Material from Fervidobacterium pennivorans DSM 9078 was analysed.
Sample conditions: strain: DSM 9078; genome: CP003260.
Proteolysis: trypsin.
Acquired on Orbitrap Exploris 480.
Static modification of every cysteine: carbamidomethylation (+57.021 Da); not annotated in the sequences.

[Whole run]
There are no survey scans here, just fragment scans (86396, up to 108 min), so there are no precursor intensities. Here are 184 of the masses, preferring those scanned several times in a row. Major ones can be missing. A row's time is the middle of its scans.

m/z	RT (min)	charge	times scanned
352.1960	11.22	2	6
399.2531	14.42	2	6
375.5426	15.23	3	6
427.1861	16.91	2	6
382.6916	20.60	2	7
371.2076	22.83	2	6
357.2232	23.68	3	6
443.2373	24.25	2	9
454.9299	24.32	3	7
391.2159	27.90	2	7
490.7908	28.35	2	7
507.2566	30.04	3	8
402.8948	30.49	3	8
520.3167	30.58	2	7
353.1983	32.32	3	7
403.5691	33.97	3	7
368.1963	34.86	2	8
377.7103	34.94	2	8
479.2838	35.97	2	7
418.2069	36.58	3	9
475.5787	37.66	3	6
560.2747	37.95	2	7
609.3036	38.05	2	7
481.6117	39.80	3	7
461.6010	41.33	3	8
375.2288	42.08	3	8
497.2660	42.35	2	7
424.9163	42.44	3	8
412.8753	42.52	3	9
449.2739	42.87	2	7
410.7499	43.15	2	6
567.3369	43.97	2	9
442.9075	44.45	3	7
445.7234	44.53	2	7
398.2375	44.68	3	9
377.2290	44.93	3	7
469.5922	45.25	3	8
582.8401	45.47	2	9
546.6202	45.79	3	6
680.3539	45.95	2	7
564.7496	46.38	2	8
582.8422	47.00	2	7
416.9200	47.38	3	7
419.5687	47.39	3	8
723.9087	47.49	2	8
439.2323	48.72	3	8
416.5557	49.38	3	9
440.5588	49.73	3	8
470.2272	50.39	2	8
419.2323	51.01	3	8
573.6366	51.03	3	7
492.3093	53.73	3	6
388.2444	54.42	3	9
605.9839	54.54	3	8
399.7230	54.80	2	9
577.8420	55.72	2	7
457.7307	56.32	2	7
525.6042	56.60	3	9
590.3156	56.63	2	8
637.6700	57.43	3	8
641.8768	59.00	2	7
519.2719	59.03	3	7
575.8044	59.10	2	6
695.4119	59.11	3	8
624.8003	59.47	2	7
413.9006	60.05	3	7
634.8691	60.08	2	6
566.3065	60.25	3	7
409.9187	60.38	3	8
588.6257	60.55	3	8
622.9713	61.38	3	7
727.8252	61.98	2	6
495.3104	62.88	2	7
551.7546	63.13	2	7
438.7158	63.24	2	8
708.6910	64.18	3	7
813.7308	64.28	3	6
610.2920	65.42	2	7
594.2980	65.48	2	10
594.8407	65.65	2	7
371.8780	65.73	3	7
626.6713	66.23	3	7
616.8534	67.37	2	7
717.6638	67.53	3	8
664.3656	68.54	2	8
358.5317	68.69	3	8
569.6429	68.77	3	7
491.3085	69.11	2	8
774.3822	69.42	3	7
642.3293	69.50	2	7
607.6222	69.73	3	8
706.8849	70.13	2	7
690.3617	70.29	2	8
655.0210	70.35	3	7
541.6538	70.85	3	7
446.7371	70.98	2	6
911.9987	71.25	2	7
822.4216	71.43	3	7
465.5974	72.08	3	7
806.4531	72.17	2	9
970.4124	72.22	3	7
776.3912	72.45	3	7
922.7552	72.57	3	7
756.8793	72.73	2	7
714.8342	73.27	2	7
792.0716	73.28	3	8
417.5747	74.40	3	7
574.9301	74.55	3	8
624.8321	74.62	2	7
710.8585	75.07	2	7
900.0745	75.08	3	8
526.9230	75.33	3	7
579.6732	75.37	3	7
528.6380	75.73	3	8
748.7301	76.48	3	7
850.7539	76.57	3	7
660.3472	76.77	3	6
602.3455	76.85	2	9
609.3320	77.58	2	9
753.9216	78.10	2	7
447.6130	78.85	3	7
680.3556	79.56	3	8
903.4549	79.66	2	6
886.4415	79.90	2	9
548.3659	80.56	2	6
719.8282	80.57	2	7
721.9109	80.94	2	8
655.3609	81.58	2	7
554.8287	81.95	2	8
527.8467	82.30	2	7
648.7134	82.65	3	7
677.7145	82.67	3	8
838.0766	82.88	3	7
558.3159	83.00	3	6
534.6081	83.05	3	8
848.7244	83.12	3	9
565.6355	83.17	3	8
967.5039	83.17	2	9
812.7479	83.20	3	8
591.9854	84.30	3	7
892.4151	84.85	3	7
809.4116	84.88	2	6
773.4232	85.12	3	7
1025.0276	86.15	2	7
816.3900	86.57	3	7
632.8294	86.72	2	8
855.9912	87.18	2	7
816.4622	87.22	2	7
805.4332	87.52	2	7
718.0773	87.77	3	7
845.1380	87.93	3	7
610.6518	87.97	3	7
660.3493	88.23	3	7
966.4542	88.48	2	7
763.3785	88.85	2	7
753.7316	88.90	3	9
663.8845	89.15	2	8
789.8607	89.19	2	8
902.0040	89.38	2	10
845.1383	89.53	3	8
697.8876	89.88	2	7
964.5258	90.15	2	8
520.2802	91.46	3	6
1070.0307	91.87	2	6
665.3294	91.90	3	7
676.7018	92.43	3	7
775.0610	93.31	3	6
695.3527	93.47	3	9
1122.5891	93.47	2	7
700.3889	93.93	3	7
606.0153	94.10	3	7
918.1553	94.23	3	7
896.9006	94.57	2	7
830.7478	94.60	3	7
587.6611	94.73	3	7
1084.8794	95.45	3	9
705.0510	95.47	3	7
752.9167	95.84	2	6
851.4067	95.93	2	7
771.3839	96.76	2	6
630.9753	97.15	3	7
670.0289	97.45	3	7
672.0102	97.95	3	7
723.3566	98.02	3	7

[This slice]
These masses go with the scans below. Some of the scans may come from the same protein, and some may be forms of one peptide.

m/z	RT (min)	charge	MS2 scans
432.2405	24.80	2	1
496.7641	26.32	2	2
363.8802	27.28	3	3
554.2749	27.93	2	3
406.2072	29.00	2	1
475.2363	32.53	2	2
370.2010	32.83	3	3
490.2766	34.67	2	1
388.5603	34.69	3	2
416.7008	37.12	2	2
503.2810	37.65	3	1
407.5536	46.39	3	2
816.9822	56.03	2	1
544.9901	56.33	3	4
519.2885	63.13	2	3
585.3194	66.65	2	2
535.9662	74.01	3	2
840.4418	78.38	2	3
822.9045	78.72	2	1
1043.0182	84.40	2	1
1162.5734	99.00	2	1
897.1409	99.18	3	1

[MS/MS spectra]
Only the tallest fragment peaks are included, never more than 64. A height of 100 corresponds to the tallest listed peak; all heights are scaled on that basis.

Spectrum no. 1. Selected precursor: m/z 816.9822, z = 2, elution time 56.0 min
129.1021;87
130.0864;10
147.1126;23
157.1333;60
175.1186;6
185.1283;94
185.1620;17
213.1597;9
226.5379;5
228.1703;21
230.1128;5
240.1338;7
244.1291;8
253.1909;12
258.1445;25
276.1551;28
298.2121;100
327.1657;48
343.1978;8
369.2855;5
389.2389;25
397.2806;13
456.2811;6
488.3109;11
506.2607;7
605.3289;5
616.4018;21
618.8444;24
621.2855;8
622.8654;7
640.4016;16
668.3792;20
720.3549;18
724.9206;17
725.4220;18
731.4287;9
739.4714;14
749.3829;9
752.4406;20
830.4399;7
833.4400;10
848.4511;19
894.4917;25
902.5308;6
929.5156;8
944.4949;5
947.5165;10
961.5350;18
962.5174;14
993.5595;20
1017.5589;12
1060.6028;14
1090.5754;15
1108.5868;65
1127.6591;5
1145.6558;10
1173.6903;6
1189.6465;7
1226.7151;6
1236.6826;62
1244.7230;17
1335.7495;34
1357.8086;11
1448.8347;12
Assignment: AIIVKDVYDKVIEK (secure, 99%)
Source protein: L-glutamate gamma-semialdehyde dehydrogenase (Ferpe_1995, H9UEV0)
Peak identities:
y1: 147.1126
y2: 276.1551
y3: 389.2389
y4: 488.3109
y5: 616.4018
y6: 731.4287
y7: 894.4917
y8: 993.5595
y9: 1108.5868
y10: 1236.6826
y10++: 618.8444
y11: 1335.7495
y11++: 668.3792
y12: 1448.8347
y12++: 724.9206
b2: 185.1283
b3: 298.2121
b4: 397.2806
b6: 640.4016
b7: 739.4714
b8: 902.5308
b9: 1017.5589
b10: 1145.6558
b11: 1244.7230
b11++: 622.8654
b12: 1357.8086
y1-H2O: 129.1021
y1-NH3: 130.0864
y2-H2O: 258.1445
y9-H2O: 1090.5754
b11-H2O: 1226.7151
a2: 157.1333
a4: 369.2855
internal IV: 213.1597
internal VK: 228.1703
internal KD: 244.1291
internal VKD: 343.1978
internal IVKD: 456.2811
internal KDVY: 506.2607
y12++ iso1: 725.4220

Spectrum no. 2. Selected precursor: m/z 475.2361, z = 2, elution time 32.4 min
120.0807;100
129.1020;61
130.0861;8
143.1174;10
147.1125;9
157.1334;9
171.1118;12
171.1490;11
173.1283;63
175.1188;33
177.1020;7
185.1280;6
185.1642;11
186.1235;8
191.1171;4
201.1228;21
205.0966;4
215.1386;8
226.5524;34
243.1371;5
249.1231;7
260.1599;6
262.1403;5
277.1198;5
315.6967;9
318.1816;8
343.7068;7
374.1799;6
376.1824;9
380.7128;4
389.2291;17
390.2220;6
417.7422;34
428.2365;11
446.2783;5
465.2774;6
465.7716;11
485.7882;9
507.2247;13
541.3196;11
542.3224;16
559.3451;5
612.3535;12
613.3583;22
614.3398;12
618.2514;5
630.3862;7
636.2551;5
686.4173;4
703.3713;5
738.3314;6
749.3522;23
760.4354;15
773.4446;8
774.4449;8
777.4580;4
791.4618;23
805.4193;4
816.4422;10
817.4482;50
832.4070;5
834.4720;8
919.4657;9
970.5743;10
Assignment: TVLEMGGKD (probable, 90%)
Source protein: L-glutamate gamma-semialdehyde dehydrogenase (Ferpe_1995, H9UEV0)
Peak identities:
y2: 262.1403
y4: 376.1824
y5: 507.2247
y6: 636.2551
y7: 749.3522
b2: 201.1228
b8: 816.4422
y6-H2O: 618.2514
a2: 173.1283

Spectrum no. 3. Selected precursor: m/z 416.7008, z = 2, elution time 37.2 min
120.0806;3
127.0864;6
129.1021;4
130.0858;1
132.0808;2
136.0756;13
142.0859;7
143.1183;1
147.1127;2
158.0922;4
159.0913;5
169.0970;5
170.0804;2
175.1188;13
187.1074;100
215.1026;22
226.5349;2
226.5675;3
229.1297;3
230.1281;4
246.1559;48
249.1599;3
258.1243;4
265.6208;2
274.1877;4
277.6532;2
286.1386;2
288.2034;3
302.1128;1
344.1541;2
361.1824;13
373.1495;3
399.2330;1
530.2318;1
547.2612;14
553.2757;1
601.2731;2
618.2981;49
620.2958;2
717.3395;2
Assignment: DVAWDAR (secure, 99%)
Source protein: L-glutamate gamma-semialdehyde dehydrogenase (Ferpe_1995, H9UEV0)
Peak identities:
y1: 175.1188
y2: 246.1559
y3: 361.1824
y4: 547.2612
y5: 618.2981
b2: 215.1026
b3: 286.1386
y1-NH3: 158.0922
y2-NH3: 229.1297
y3-NH3: 344.1541
y4-NH3: 530.2318
y4-NH3++: 265.6208
y5-NH3: 601.2731
a2: 187.1074
internal AW-CO: 230.1281
internal AW: 258.1243
internal WD: 302.1128
internal AWD: 373.1495
imm(W): 159.0913

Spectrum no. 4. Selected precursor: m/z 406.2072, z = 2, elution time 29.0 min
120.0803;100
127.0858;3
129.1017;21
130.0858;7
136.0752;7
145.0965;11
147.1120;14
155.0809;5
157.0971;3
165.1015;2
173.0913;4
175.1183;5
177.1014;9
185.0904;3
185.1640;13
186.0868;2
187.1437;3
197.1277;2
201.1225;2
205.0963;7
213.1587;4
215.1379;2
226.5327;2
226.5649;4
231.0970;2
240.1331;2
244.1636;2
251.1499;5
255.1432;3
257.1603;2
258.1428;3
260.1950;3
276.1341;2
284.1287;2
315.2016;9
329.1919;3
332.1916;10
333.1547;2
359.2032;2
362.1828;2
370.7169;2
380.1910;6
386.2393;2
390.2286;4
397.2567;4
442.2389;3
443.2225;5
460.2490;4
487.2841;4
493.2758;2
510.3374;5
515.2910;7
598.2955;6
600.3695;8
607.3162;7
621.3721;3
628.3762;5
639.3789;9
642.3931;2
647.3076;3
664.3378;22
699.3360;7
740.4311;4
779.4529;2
Assignment: FGFQGQK (secure, 99%)
Source protein: L-glutamate gamma-semialdehyde dehydrogenase (Ferpe_1995, H9UEV0)
Peak identities:
y1: 147.1120
y3: 332.1916
y4: 460.2490
y5: 607.3162
y6: 664.3378
b2: 205.0963
y1-H2O: 129.1017
y1-NH3: 130.0858
y2-H2O: 257.1603
y2-NH3: 258.1428
y4-H2O: 442.2389
y4-NH3: 443.2225
y6-NH3: 647.3076
a2: 177.1014
internal QG: 186.0868
internal FQ: 276.1341
internal GFQ: 333.1547
imm(F): 120.0803

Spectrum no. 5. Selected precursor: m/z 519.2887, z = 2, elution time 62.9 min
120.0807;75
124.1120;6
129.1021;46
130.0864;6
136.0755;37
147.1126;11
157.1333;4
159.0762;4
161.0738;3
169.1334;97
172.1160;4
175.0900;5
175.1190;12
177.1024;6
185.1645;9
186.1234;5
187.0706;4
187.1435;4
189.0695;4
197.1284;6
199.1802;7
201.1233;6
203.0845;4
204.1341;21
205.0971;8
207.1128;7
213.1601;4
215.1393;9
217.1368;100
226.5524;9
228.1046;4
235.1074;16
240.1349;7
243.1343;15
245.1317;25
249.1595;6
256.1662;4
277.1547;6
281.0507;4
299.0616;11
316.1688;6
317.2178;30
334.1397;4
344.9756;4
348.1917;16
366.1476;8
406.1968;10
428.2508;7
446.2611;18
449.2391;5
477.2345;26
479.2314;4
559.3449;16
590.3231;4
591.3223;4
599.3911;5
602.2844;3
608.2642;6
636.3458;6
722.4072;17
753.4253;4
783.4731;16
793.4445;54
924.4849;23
Assignment: IMAYIEIGK (secure, 99%)
Source protein: L-glutamate gamma-semialdehyde dehydrogenase (Ferpe_1995, H9UEV0)
Peak identities:
y1: 147.1126
y2: 204.1341
y3: 317.2178
y4: 446.2611
y5: 559.3449
y6: 722.4072
y7: 793.4445
y8: 924.4849
b2: 245.1317
b3: 316.1688
b4: 479.2314
y1-H2O: 129.1021
y1-NH3: 130.0864
y2-H2O: 186.1234
y4-H2O: 428.2508
a2: 217.1368
internal MA-CO: 175.0900
internal MA: 203.0845
internal AY-CO: 207.1128
internal IE-CO: 215.1393
internal AY: 235.1074
internal IE: 243.1343
internal YI-CO: 249.1595
internal YI: 277.1547
internal AYI: 348.1917
internal MAY: 366.1476
internal YIE: 406.1968
internal AYIE: 477.2345
imm(Y): 136.0755

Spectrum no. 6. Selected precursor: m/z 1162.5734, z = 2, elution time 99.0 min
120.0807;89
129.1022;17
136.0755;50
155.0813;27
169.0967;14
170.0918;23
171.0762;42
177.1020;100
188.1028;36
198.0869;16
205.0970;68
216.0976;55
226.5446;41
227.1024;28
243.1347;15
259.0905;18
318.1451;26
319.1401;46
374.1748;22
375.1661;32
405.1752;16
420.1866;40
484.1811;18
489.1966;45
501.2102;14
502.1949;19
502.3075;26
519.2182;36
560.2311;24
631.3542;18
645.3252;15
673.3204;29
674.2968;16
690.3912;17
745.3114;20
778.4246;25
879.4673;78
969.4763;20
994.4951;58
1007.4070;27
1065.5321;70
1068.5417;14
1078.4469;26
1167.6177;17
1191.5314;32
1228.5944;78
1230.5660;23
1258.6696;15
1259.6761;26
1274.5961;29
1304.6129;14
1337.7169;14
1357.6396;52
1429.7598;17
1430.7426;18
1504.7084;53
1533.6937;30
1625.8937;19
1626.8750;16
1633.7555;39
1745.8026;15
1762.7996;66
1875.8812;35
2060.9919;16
Assignment: ETADLDAAAEGIVVSAFGFQGQK (uncertain, 60%)
Source protein: L-glutamate gamma-semialdehyde dehydrogenase (Ferpe_1995, H9UEV0), if the peptide is right
Peak identities:
y9: 969.4763
y10: 1068.5417
y11: 1167.6177
y13: 1337.7169
y1-H2O: 129.1022
imm(F): 120.0807

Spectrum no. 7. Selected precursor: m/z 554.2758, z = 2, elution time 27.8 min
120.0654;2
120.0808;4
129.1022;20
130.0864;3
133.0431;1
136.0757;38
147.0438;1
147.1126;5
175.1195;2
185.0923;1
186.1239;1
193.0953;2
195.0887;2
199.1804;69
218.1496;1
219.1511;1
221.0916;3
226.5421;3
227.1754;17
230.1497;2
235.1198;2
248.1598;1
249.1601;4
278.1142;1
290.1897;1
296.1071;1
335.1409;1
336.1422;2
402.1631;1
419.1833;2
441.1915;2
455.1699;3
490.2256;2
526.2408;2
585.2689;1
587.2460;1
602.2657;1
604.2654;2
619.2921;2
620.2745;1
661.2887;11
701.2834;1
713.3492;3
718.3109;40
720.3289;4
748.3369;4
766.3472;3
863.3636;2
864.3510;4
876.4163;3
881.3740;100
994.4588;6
Assignment: LIYGGNARED (secure, 99%)
Source protein: L-glutamate gamma-semialdehyde dehydrogenase (Ferpe_1995, H9UEV0)
Peak identities:
y4: 490.2256
y5: 604.2654
y6: 661.2887
y7: 718.3109
y8: 881.3740
y8++: 441.1915
y9: 994.4588
b2: 227.1754
y3-NH3: 402.1631
y5-NH3: 587.2460
y7-NH3: 701.2834
y8-H2O: 863.3636
y8-NH3: 864.3510
a2: 199.1804
internal YG-CO: 193.0953
internal YG: 221.0916
internal YGG: 278.1142
imm(Y): 136.0757

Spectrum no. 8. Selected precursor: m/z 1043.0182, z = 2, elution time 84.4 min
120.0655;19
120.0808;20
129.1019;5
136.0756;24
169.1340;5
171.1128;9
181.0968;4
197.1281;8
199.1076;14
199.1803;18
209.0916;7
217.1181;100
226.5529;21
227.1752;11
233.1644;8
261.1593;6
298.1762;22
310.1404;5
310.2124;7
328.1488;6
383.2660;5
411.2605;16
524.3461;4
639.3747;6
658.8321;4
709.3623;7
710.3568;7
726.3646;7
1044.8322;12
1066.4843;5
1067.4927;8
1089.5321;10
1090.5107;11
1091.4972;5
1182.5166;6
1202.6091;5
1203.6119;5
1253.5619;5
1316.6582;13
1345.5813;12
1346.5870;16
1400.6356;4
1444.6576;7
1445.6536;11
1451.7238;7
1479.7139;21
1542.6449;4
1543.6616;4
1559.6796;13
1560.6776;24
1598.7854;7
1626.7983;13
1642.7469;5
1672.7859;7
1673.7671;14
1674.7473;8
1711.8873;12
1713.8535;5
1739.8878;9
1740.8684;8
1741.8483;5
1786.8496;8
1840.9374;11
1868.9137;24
Assignment: LIYGGNAREDLGGYFIEPT (secure, 99%)
Source protein: L-glutamate gamma-semialdehyde dehydrogenase (Ferpe_1995, H9UEV0)
Peak identities:
y1: 120.0655
y2: 217.1181
b2: 227.1752
b10: 1089.5321
b11: 1202.6091
b13: 1316.6582
b13++: 658.8321
b14: 1479.7139
b15: 1626.7983
b16: 1739.8878
b17: 1868.9137
y2-H2O: 199.1076
y3-H2O: 328.1488
a2: 199.1803
a14: 1451.7238
a15: 1598.7854
a16: 1711.8873
internal LG: 171.1128
internal FI-CO: 233.1644
internal FI: 261.1593
imm(F): 120.0808
imm(Y): 136.0756
b11 iso1: 1203.6119

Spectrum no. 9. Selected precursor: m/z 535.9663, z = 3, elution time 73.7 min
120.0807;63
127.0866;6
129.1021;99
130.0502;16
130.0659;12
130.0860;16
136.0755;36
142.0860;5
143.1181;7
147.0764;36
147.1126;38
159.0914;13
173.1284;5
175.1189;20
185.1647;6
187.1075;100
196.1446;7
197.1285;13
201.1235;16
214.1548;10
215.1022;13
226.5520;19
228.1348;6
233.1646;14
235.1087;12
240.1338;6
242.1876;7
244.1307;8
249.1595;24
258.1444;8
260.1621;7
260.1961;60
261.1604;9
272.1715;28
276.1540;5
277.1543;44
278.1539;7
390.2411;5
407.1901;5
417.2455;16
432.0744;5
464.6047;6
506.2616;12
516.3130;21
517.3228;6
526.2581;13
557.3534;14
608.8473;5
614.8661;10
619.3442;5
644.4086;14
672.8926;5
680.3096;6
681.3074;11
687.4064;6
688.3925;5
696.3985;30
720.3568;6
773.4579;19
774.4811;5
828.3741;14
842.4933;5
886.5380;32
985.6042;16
Assignment: DVYDKVIEKVLER (secure, 99%)
Source protein: L-glutamate gamma-semialdehyde dehydrogenase (Ferpe_1995, H9UEV0)
Peak identities:
y1: 175.1189
y3: 417.2455
y4: 516.3130
y5: 644.4086
y6: 773.4579
y7: 886.5380
y8: 985.6042
y9++: 557.3534
y10++: 614.8661
y11++: 696.3985
y11+++: 464.6047
b2: 215.1022
b6: 720.3568
a2: 187.1075
internal YDK: 407.1901
internal VYDK: 506.2616
imm(Y): 136.0755

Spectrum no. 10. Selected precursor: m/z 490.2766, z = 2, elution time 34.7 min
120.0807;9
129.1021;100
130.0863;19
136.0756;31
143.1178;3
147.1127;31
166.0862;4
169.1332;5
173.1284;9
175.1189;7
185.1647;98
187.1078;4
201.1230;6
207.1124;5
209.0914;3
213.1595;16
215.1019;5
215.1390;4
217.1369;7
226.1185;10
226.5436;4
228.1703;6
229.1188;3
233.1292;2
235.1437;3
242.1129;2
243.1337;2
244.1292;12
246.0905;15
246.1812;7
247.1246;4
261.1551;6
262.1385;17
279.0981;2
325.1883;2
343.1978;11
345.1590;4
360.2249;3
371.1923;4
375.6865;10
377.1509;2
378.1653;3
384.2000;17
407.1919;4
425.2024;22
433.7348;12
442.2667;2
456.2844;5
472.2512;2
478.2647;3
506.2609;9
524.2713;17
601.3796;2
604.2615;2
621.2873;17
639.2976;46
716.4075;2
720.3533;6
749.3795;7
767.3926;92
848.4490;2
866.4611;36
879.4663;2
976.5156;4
Assignment: IVKDVYDK (secure, 99%)
Source protein: L-glutamate gamma-semialdehyde dehydrogenase (Ferpe_1995, H9UEV0)
Peak identities:
y1: 147.1127
y2: 262.1385
y3: 425.2024
y4: 524.2713
y5: 639.2976
y6: 767.3926
y6++: 384.2000
y7: 866.4611
y7++: 433.7348
b2: 213.1595
b4: 456.2844
y1-H2O: 129.1021
y1-NH3: 130.0863
y2-H2O: 244.1292
y3-H2O: 407.1919
y4-H2O: 506.2609
y5-H2O: 621.2873
y6-H2O: 749.3795
y6-NH3++: 375.6865
y7-H2O: 848.4490
a2: 185.1647
internal DV-CO: 187.1078
internal DV: 215.1019
internal VK: 228.1703
internal YD: 279.0981
internal VKD: 343.1978
internal DVY: 378.1653
internal VKDV: 442.2667
imm(Y): 136.0756

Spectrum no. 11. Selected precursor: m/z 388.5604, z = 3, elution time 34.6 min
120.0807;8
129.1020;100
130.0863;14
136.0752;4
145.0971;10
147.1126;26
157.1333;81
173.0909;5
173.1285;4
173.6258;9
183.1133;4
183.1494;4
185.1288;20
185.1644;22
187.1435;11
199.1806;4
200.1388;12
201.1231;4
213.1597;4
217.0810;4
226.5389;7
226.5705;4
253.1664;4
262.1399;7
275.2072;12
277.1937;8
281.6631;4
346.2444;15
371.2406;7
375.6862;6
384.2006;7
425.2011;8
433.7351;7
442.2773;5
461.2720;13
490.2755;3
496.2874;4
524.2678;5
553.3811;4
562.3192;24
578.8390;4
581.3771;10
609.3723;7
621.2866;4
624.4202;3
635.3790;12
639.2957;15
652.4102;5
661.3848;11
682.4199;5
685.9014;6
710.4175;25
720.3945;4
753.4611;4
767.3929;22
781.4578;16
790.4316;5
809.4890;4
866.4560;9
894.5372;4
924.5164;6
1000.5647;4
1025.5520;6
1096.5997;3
Compared with scan 10, this peptide measures about 184.12 Da heavier. The peaks in common include that scan's y2, y3, y4, y5, y6, y6++, y7 and y7++.
Assignment: AIIVKDVYDK (secure, 99%)
Source protein: L-glutamate gamma-semialdehyde dehydrogenase (Ferpe_1995, H9UEV0)
Peak identities:
y1: 147.1126
y2: 262.1399
y3: 425.2011
y4: 524.2678
y5: 639.2957
y6: 767.3929
y6++: 384.2006
y7: 866.4560
y7++: 433.7351
y8++: 490.2755
b2: 185.1288
y1-H2O: 129.1020
y1-NH3: 130.0863
y5-H2O: 621.2866
y6-NH3++: 375.6862
a2: 157.1333
imm(Y): 136.0752

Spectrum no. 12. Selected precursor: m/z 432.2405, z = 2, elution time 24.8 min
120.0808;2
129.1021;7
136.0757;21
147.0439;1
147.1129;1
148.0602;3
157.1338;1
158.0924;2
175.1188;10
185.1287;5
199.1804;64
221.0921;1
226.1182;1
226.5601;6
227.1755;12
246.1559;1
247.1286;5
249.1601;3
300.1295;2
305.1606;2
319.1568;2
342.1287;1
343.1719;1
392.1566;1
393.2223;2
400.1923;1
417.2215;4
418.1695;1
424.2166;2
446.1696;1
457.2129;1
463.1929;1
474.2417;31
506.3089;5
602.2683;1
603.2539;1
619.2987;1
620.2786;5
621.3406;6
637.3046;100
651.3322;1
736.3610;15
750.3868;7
Relative to scan 7, the neutral mass is about 244.07 Da lighter. Recurring here: scan 7's b2. Moved by the same mass, divided by the ion's charge: that scan's y4 to 246.1559 (y2 here), y6 to 417.2215 (y4 here), y7 to 474.2417 (y5 here), y8 to 637.3046 (y6 here), y8++ to 319.1568 (y6++ here).
Assignment: LIYGGNAR (secure, 99%)
Source protein: L-glutamate gamma-semialdehyde dehydrogenase (Ferpe_1995, H9UEV0)
Peak identities:
y1: 175.1188
y2: 246.1559
y4: 417.2215
y5: 474.2417
y6: 637.3046
y6++: 319.1568
y7: 750.3868
b2: 227.1755
y1-NH3: 158.0924
y3-NH3: 343.1719
y4-NH3: 400.1923
y5-NH3: 457.2129
y6-NH3: 620.2786
a2: 199.1804
internal YG: 221.0921
internal GGNA: 300.1295
internal YGGN: 392.1566
imm(Y): 136.0757

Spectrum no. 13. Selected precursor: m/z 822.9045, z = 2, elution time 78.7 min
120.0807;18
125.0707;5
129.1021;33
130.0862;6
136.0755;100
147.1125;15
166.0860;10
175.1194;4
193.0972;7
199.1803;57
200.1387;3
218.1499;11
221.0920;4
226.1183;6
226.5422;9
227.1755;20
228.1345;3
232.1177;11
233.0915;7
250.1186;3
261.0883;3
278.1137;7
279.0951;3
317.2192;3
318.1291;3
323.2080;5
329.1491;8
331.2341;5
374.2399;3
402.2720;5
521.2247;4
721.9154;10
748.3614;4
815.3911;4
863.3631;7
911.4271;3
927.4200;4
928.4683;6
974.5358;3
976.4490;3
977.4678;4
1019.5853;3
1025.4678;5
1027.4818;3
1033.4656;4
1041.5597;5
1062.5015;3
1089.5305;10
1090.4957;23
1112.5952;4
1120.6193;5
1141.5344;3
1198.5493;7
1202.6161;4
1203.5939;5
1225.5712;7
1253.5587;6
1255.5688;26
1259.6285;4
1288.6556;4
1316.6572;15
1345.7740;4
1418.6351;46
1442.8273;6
Against scan 8, this peptide measures about 440.23 Da lighter. The peaks in common include that scan's b2, b10, b11 and b13.
Assignment: LIYGGNAREDLGGYF (secure, 99%)
Source protein: L-glutamate gamma-semialdehyde dehydrogenase (Ferpe_1995, H9UEV0)
Peak identities:
y1: 166.0860
y2: 329.1491
y9: 1027.4818
y10: 1141.5344
y11: 1198.5493
y12: 1255.5688
y13: 1418.6351
b2: 227.1755
b10: 1089.5305
b11: 1202.6161
b12: 1259.6285
b13: 1316.6572
a2: 199.1803
a13: 1288.6556
internal YG-CO: 193.0972
internal YG: 221.0920
internal LGG: 228.1345
internal YGG: 278.1137
imm(F): 120.0807
imm(Y): 136.0755

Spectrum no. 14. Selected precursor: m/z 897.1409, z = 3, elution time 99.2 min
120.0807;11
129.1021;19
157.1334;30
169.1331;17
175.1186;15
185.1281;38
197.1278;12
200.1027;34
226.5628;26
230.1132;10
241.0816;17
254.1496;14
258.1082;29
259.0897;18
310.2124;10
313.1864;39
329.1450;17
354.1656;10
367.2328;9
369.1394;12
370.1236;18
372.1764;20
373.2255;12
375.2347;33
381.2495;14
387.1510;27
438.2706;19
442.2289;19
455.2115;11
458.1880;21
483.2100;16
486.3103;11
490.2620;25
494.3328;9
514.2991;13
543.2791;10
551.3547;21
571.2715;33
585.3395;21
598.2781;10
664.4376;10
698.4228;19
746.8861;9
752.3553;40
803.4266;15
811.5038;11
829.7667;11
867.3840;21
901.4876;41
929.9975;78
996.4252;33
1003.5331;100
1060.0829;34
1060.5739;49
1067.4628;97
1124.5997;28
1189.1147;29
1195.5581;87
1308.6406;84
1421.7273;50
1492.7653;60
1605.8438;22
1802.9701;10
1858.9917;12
Assignment: IAQEEIFGPVLAIIKAEDFDDSLR (secure, 99%)
Source protein: L-glutamate gamma-semialdehyde dehydrogenase (Ferpe_1995, H9UEV0)
Peak identities:
y1: 175.1186
y3: 375.2347
y4: 490.2620
y6: 752.3553
y7: 867.3840
y8: 996.4252
y9: 1067.4628
y10: 1195.5581
y10++: 598.2781
y11: 1308.6406
y12: 1421.7273
y13: 1492.7653
y13++: 746.8861
y14: 1605.8438
y14++: 803.4266
y16++: 901.4876
y17: 1858.9917
y17++: 929.9975
y18++: 1003.5331
y19++: 1060.0829
y20++: 1124.5997
y21++: 1189.1147
b2: 185.1281
b3: 313.1864
b4: 442.2289
b5: 571.2715
a2: 157.1334
a5: 543.2791
internal PV-CO: 169.1331
internal PV: 197.1278
internal AQ: 200.1027
internal QE-CO: 230.1132
internal EE-H2O: 241.0816
internal GPV: 254.1496
internal QE: 258.1082
internal EE: 259.0897
internal PVL: 310.2124
internal AQE: 329.1450
internal EEI-H2O: 354.1656
internal GPVL: 367.2328
internal QEE-H2O: 369.1394
internal EEI: 372.1764
internal PVLA: 381.2495
internal QEE: 387.1510
internal AQEE: 458.1880
internal PVLAI: 494.3328
imm(F): 120.0807

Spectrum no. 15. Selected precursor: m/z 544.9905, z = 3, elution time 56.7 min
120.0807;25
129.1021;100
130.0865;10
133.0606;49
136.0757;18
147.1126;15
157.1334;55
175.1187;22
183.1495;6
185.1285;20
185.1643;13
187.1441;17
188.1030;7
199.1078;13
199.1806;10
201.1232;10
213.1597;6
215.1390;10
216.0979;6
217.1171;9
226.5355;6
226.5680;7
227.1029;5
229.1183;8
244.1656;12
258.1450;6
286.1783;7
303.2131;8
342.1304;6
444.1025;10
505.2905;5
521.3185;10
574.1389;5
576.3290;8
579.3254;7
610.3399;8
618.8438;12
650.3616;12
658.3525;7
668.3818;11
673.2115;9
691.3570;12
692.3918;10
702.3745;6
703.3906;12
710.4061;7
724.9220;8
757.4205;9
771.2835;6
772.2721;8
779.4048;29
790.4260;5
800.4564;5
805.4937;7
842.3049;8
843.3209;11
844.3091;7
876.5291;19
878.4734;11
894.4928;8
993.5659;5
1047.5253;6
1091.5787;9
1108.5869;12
The same neutral mass as scan 1, at another charge. The peaks in common include that scan's b2, y1, y7, y8, y9, y10++, y11++ and y12++.
Assignment: AIIVKDVYDKVIEK (secure, 99%)
Source protein: L-glutamate gamma-semialdehyde dehydrogenase (Ferpe_1995, H9UEV0)
Peak identities:
y1: 147.1126
y7: 894.4928
y8: 993.5659
y9: 1108.5869
y10++: 618.8438
y11++: 668.3818
y12++: 724.9220
b2: 185.1285
y1-H2O: 129.1021
y1-NH3: 130.0865
y2-H2O: 258.1450
a2: 157.1334
imm(Y): 136.0757
Another precursor seems to contribute: NTSLKNVVEEFAKR (3+, m/z 545.63): y1 175.1187, b2 216.0979, y2 303.2131, y4 521.3185, y5 650.3616, b6 658.3525, b7 757.4205, y6 779.4048, y7 878.4734, y9 1091.5787

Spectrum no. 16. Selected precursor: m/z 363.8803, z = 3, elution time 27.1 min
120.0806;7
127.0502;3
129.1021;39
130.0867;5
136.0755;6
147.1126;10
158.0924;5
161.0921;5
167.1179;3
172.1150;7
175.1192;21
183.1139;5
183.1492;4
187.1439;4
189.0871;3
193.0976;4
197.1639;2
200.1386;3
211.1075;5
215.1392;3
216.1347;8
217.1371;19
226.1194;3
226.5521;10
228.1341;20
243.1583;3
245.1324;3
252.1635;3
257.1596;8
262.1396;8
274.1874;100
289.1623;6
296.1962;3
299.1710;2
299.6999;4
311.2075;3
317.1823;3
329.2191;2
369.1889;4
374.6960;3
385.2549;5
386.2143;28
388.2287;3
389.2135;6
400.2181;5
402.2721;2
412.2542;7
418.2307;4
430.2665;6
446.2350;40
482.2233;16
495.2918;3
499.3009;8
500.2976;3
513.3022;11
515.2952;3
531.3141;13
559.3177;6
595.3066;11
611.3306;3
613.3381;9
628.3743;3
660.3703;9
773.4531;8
Assignment: TSKITIGDVR (secure, 99%)
Source protein: L-glutamate gamma-semialdehyde dehydrogenase (Ferpe_1995, H9UEV0)
Peak identities:
y1: 175.1192
y2: 274.1874
y3: 389.2135
y4: 446.2350
y5: 559.3177
y6: 660.3703
y7: 773.4531
b2: 189.0871
b3: 317.1823
b4: 430.2665
b5: 531.3141
y1-NH3: 158.0924
y2-NH3: 257.1596
b3-H2O: 299.1710
b4-H2O: 412.2542
b5-H2O: 513.3022
b8-NH3++: 400.2181
a2: 161.0921
a4: 402.2721
internal IT-CO: 187.1439
internal IT: 215.1392
internal SK: 216.1347
internal SKI-H2O: 311.2075
internal SKI: 329.2191

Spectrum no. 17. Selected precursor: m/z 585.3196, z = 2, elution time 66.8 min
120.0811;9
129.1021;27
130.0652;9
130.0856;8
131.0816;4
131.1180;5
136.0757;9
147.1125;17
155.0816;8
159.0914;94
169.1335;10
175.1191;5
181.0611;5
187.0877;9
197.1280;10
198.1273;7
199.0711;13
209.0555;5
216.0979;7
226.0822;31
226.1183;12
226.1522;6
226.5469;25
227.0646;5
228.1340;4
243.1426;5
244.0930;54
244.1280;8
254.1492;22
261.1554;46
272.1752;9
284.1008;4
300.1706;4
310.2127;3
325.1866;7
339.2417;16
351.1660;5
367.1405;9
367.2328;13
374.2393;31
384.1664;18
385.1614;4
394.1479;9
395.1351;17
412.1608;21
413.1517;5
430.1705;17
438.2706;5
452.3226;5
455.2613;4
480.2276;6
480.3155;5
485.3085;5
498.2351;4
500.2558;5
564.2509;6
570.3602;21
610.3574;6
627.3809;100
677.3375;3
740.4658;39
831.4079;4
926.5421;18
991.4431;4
Assignment: ENWLGPVINK (secure, 99%)
Source protein: L-glutamate gamma-semialdehyde dehydrogenase (Ferpe_1995, H9UEV0)
Peak identities:
y1: 147.1125
y2: 261.1554
y3: 374.2393
y5: 570.3602
y6: 627.3809
y7: 740.4658
y8: 926.5421
b2: 244.0930
b3: 430.1705
y1-H2O: 129.1021
y1-NH3: 130.0856
y2-H2O: 243.1426
y2-NH3: 244.1280
y6-NH3: 610.3574
y8-NH3++: 455.2613
b2-H2O: 226.0822
b2-NH3: 227.0646
b3-H2O: 412.1608
a2: 216.0979
internal GP: 155.0816
internal PV-CO: 169.1335
internal PV: 197.1280
internal IN: 228.1340
internal GPV: 254.1492
internal WL-CO: 272.1752
internal WL: 300.1706
internal PVI: 310.2127
internal LGPV: 367.2328
imm(W): 159.0914

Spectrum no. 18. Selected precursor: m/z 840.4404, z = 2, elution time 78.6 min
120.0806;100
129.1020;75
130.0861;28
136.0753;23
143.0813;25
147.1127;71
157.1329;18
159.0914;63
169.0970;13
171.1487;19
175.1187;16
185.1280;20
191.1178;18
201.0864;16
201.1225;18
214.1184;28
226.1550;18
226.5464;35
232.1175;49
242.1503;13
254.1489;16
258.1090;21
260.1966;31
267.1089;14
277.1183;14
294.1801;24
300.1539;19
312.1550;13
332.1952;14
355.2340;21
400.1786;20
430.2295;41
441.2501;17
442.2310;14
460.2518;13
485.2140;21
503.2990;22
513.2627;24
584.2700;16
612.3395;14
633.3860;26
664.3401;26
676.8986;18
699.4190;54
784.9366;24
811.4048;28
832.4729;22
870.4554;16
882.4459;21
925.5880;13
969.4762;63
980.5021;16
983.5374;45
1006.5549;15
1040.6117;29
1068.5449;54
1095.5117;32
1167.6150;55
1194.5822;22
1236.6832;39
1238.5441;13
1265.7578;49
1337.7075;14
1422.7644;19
Relative to scan 4, this peptide measures about 868.47 Da heavier. Recurring here: scan 4's y1, y3, y4 and y6.
Assignment: AAAEGIVVSAFGFQGQK (secure, 99%)
Source protein: L-glutamate gamma-semialdehyde dehydrogenase (Ferpe_1995, H9UEV0)
Peak identities:
y1: 147.1127
y3: 332.1952
y4: 460.2518
y6: 664.3401
y7: 811.4048
y8: 882.4459
y9: 969.4762
y10: 1068.5449
y11: 1167.6150
y13: 1337.7075
b2: 143.0813
b3: 214.1184
b5: 400.1786
b6: 513.2627
b7: 612.3395
y1-H2O: 129.1020
y1-NH3: 130.0861
internal AEG: 258.1090
internal EGI: 300.1539
imm(F): 120.0806

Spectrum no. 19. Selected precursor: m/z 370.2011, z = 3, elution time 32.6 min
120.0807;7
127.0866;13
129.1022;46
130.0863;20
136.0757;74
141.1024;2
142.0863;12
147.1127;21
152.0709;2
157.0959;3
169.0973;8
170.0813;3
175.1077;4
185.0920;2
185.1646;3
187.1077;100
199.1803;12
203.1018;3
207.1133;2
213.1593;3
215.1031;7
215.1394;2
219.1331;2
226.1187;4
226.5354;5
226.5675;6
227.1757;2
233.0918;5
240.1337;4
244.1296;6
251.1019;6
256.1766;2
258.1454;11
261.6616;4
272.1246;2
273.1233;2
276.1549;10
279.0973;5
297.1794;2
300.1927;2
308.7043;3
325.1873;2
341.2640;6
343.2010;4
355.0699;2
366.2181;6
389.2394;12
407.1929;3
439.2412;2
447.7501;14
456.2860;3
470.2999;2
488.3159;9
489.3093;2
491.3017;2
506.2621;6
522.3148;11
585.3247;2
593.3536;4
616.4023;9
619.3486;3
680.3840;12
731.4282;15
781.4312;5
Relative to scan 9, the neutral mass is about 497.30 Da lighter. Shared peaks include that scan's b2. Shifted by that mass, divided by the ion's charge: that scan's y5 to 147.1127 (y1 here), y6 to 276.1549 (y2 here), y7 to 389.2394 (y3 here), y9++ to 308.7043 (y5++ here), y10++ to 366.2181 (y6++ here).
Assignment: DVYDKVIEK (secure, 99%)
Source protein: L-glutamate gamma-semialdehyde dehydrogenase (Ferpe_1995, H9UEV0)
Peak identities:
y1: 147.1127
y2: 276.1549
y3: 389.2394
y5: 616.4023
y5++: 308.7043
y6: 731.4282
y6++: 366.2181
y7++: 447.7501
b2: 215.1031
y1-H2O: 129.1022
y1-NH3: 130.0863
y2-H2O: 258.1454
y4-H2O: 470.2999
y5-NH3++: 300.1927
y7-NH3++: 439.2412
a2: 187.1077
internal VI-CO: 185.1646
internal VI: 213.1593
internal DK: 244.1296
internal YD-CO: 251.1019
internal YD: 279.0973
internal YDK: 407.1929
internal VYDK: 506.2621
imm(Y): 136.0757
Another precursor seems to contribute: LLTTSAPHLR (3+, m/z 370.22): b2 227.1757, y4 522.3148, y5 593.3536, y6 680.3840, y7 781.4312

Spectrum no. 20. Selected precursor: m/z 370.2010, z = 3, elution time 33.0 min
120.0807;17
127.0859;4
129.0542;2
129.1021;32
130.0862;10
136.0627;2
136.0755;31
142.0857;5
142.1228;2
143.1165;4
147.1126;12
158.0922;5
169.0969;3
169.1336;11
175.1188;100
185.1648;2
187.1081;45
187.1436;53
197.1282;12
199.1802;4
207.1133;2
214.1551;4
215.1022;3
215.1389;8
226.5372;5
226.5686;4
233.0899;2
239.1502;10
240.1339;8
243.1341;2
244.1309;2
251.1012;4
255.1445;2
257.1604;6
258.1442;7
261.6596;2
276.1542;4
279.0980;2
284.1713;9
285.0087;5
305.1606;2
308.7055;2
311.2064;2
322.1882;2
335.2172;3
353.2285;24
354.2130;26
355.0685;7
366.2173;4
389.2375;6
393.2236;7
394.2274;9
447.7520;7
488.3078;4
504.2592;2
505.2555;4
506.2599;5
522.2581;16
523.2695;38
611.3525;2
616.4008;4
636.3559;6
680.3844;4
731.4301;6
The same precursor as scan 19 and at about the same time. Shared peaks include that scan's y1, y2, y3, y5, y5++, y6, y6++ and y7++.
Assignment: DVYDKVIEK (secure, 99%)
Source protein: L-glutamate gamma-semialdehyde dehydrogenase (Ferpe_1995, H9UEV0)
Peak identities:
y1: 147.1126
y2: 276.1542
y3: 389.2375
y4: 488.3078
y5: 616.4008
y5++: 308.7055
y6: 731.4301
y6++: 366.2173
y7++: 447.7520
b2: 215.1022
y1-H2O: 129.1021
y1-NH3: 130.0862
y2-H2O: 258.1442
a2: 187.1081
internal VYDK: 506.2599
imm(Y): 136.0755

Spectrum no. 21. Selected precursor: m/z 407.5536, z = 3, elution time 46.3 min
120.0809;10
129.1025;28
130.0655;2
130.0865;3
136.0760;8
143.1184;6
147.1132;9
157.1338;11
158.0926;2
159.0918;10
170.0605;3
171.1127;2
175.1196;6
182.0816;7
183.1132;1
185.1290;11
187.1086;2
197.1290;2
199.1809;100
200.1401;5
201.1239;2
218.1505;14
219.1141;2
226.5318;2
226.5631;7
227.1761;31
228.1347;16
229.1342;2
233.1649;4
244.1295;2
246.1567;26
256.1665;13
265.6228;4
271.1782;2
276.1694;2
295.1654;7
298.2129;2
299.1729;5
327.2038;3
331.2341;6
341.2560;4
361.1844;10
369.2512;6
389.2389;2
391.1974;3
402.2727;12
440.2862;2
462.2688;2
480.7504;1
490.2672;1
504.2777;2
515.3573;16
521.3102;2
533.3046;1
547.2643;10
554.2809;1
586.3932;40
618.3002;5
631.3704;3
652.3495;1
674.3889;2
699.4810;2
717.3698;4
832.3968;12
Compared with scan 3, this peptide measures about 388.25 Da heavier. The peaks in common include scan 3's y1, y2, y3, y4 and y5. Shifted by that mass: that scan's b3 to 674.3889 (b6 here).
Assignment: IFKDVAWDAR (secure, 99%)
Source protein: L-glutamate gamma-semialdehyde dehydrogenase (Ferpe_1995, H9UEV0)
Peak identities:
y1: 175.1196
y2: 246.1567
y3: 361.1844
y4: 547.2643
y5: 618.3002
y6: 717.3698
y7: 832.3968
y8++: 480.7504
y9++: 554.2809
b4: 504.2777
b6: 674.3889
y1-NH3: 158.0926
y4-NH3++: 265.6228
b4-NH3++: 244.1295
a2: 233.1649
internal FKD: 391.1974
internal FKDV: 490.2672
imm(F): 120.0809
imm(W): 159.0918

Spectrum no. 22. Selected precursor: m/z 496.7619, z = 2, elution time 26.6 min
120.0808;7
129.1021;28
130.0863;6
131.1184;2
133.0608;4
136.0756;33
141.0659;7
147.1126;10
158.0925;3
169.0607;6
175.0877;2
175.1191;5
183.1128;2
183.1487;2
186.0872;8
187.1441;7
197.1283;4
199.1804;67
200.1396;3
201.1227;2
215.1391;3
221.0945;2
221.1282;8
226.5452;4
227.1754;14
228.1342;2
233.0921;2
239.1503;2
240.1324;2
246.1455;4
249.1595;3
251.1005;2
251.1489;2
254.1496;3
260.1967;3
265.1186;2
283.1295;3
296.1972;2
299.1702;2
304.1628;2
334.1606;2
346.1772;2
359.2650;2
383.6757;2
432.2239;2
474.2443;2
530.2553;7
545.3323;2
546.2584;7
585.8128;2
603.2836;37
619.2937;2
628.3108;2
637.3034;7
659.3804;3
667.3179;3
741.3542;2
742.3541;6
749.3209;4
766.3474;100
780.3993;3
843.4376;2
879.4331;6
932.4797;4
Compared with scan 7, the neutral mass is about 115.03 Da lighter. The peaks in common include that scan's b2. Moved by the same mass, divided by the ion's charge: that scan's y6 to 546.2584 (y5 here), y7 to 603.2836 (y6 here), y8 to 766.3474 (y7 here), y8++ to 383.6757 (y7++ here), y9 to 879.4331 (y8 here).
Assignment: LIYGGNARE (secure, 99%)
Source protein: L-glutamate gamma-semialdehyde dehydrogenase (Ferpe_1995, H9UEV0)
Peak identities:
y2: 304.1628
y5: 546.2584
y6: 603.2836
y7: 766.3474
y7++: 383.6757
y8: 879.4331
b2: 227.1754
y5-NH3++: 265.1186
y7-NH3: 749.3209
a2: 199.1804
internal NA-CO: 158.0925
internal NA: 186.0872
imm(Y): 136.0756

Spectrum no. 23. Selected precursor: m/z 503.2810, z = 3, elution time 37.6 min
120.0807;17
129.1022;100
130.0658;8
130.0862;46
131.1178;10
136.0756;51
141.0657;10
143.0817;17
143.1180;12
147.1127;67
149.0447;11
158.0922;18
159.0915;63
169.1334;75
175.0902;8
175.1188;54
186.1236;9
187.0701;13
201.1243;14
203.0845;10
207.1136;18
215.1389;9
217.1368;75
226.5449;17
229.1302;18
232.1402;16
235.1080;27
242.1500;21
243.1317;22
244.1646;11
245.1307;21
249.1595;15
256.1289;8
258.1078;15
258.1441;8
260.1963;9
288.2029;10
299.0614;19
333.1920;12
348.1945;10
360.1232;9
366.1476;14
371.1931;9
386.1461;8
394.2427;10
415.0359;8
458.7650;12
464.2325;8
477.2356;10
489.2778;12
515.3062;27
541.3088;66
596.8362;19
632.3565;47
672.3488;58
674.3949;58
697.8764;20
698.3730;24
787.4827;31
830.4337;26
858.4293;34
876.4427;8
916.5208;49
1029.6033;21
Compared with scan 5, the neutral mass is about 470.26 Da heavier. Recurring here: scan 5's b2. Moved by the same mass: that scan's y2 to 674.3949 (y6 here), y3 to 787.4827 (y7 here), y4 to 916.5208 (y8 here), y5 to 1029.6033 (y9 here).
Assignment: IMAYIEIGKKEGR (secure, 99%)
Source protein: L-glutamate gamma-semialdehyde dehydrogenase (Ferpe_1995, H9UEV0)
Peak identities:
y1: 175.1188
y2: 232.1402
y4: 489.2778
y6: 674.3949
y7: 787.4827
y7++: 394.2427
y8: 916.5208
y8++: 458.7650
y9: 1029.6033
y9++: 515.3062
y10++: 596.8362
y11++: 632.3565
y12++: 697.8764
b2: 245.1307
y1-NH3: 158.0922
a2: 217.1368
internal AYI: 348.1945
internal MAY: 366.1476
internal AYIE: 477.2356
imm(Y): 136.0756
y12++ iso1: 698.3730
Another precursor seems to contribute: AVRVDMWK (2+, m/z 502.77): y1 147.1127, y2 333.1920, y3 464.2325, b5 541.3088, b6 672.3488, b7 858.4293

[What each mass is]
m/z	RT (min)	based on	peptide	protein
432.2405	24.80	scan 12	LIYGGNAR	L-glutamate gamma-semialdehyde dehydrogenase (H9UEV0)
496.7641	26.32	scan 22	LIYGGNARE	L-glutamate gamma-semialdehyde dehydrogenase (H9UEV0)
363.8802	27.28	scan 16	TSKITIGDVR	L-glutamate gamma-semialdehyde dehydrogenase (H9UEV0)
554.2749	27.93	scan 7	LIYGGNARED	L-glutamate gamma-semialdehyde dehydrogenase (H9UEV0)
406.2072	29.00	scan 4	FGFQGQK	L-glutamate gamma-semialdehyde dehydrogenase (H9UEV0)
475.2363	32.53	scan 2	TVLEMGGKD	L-glutamate gamma-semialdehyde dehydrogenase (H9UEV0)
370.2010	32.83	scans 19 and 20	DVYDKVIEK	L-glutamate gamma-semialdehyde dehydrogenase (H9UEV0)
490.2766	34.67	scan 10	IVKDVYDK	L-glutamate gamma-semialdehyde dehydrogenase (H9UEV0)
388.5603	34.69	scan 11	AIIVKDVYDK	L-glutamate gamma-semialdehyde dehydrogenase (H9UEV0)
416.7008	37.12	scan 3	DVAWDAR	L-glutamate gamma-semialdehyde dehydrogenase (H9UEV0)
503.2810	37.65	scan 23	IMAYIEIGKKEGR	L-glutamate gamma-semialdehyde dehydrogenase (H9UEV0)
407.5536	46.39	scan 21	IFKDVAWDAR	L-glutamate gamma-semialdehyde dehydrogenase (H9UEV0)
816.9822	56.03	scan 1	AIIVKDVYDKVIEK	L-glutamate gamma-semialdehyde dehydrogenase (H9UEV0)
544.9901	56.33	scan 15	AIIVKDVYDKVIEK	L-glutamate gamma-semialdehyde dehydrogenase (H9UEV0)
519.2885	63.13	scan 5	IMAYIEIGK	L-glutamate gamma-semialdehyde dehydrogenase (H9UEV0)
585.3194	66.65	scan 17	ENWLGPVINK	L-glutamate gamma-semialdehyde dehydrogenase (H9UEV0)
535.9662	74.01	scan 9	DVYDKVIEKVLER	L-glutamate gamma-semialdehyde dehydrogenase (H9UEV0)
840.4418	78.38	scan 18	AAAEGIVVSAFGFQGQK	L-glutamate gamma-semialdehyde dehydrogenase (H9UEV0)
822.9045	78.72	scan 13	LIYGGNAREDLGGYF	L-glutamate gamma-semialdehyde dehydrogenase (H9UEV0)
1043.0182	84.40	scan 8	LIYGGNAREDLGGYFIEPT	L-glutamate gamma-semialdehyde dehydrogenase (H9UEV0)
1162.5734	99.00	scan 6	ETADLDAAAEGIVVSAFGFQGQK (uncertain)	L-glutamate gamma-semialdehyde dehydrogenase (H9UEV0), if the peptide is right
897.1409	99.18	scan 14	IAQEEIFGPVLAIIKAEDFDDSLR	L-glutamate gamma-semialdehyde dehydrogenase (H9UEV0)

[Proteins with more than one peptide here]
- Scans 1, 2, 3, 4, 5, 7, 8, 9, 10, 11, 12, 13, 14, 15, 16, 17, 18, 19, 20, 21, 22 and 23: 20 peptides of L-glutamate gamma-semialdehyde dehydrogenase (Ferpe_1995, H9UEV0). These scans cover residues 291-299, 311-327, 334-361, 364-373 and 379-444 of its 524 residues. Scan 6 may belong here too.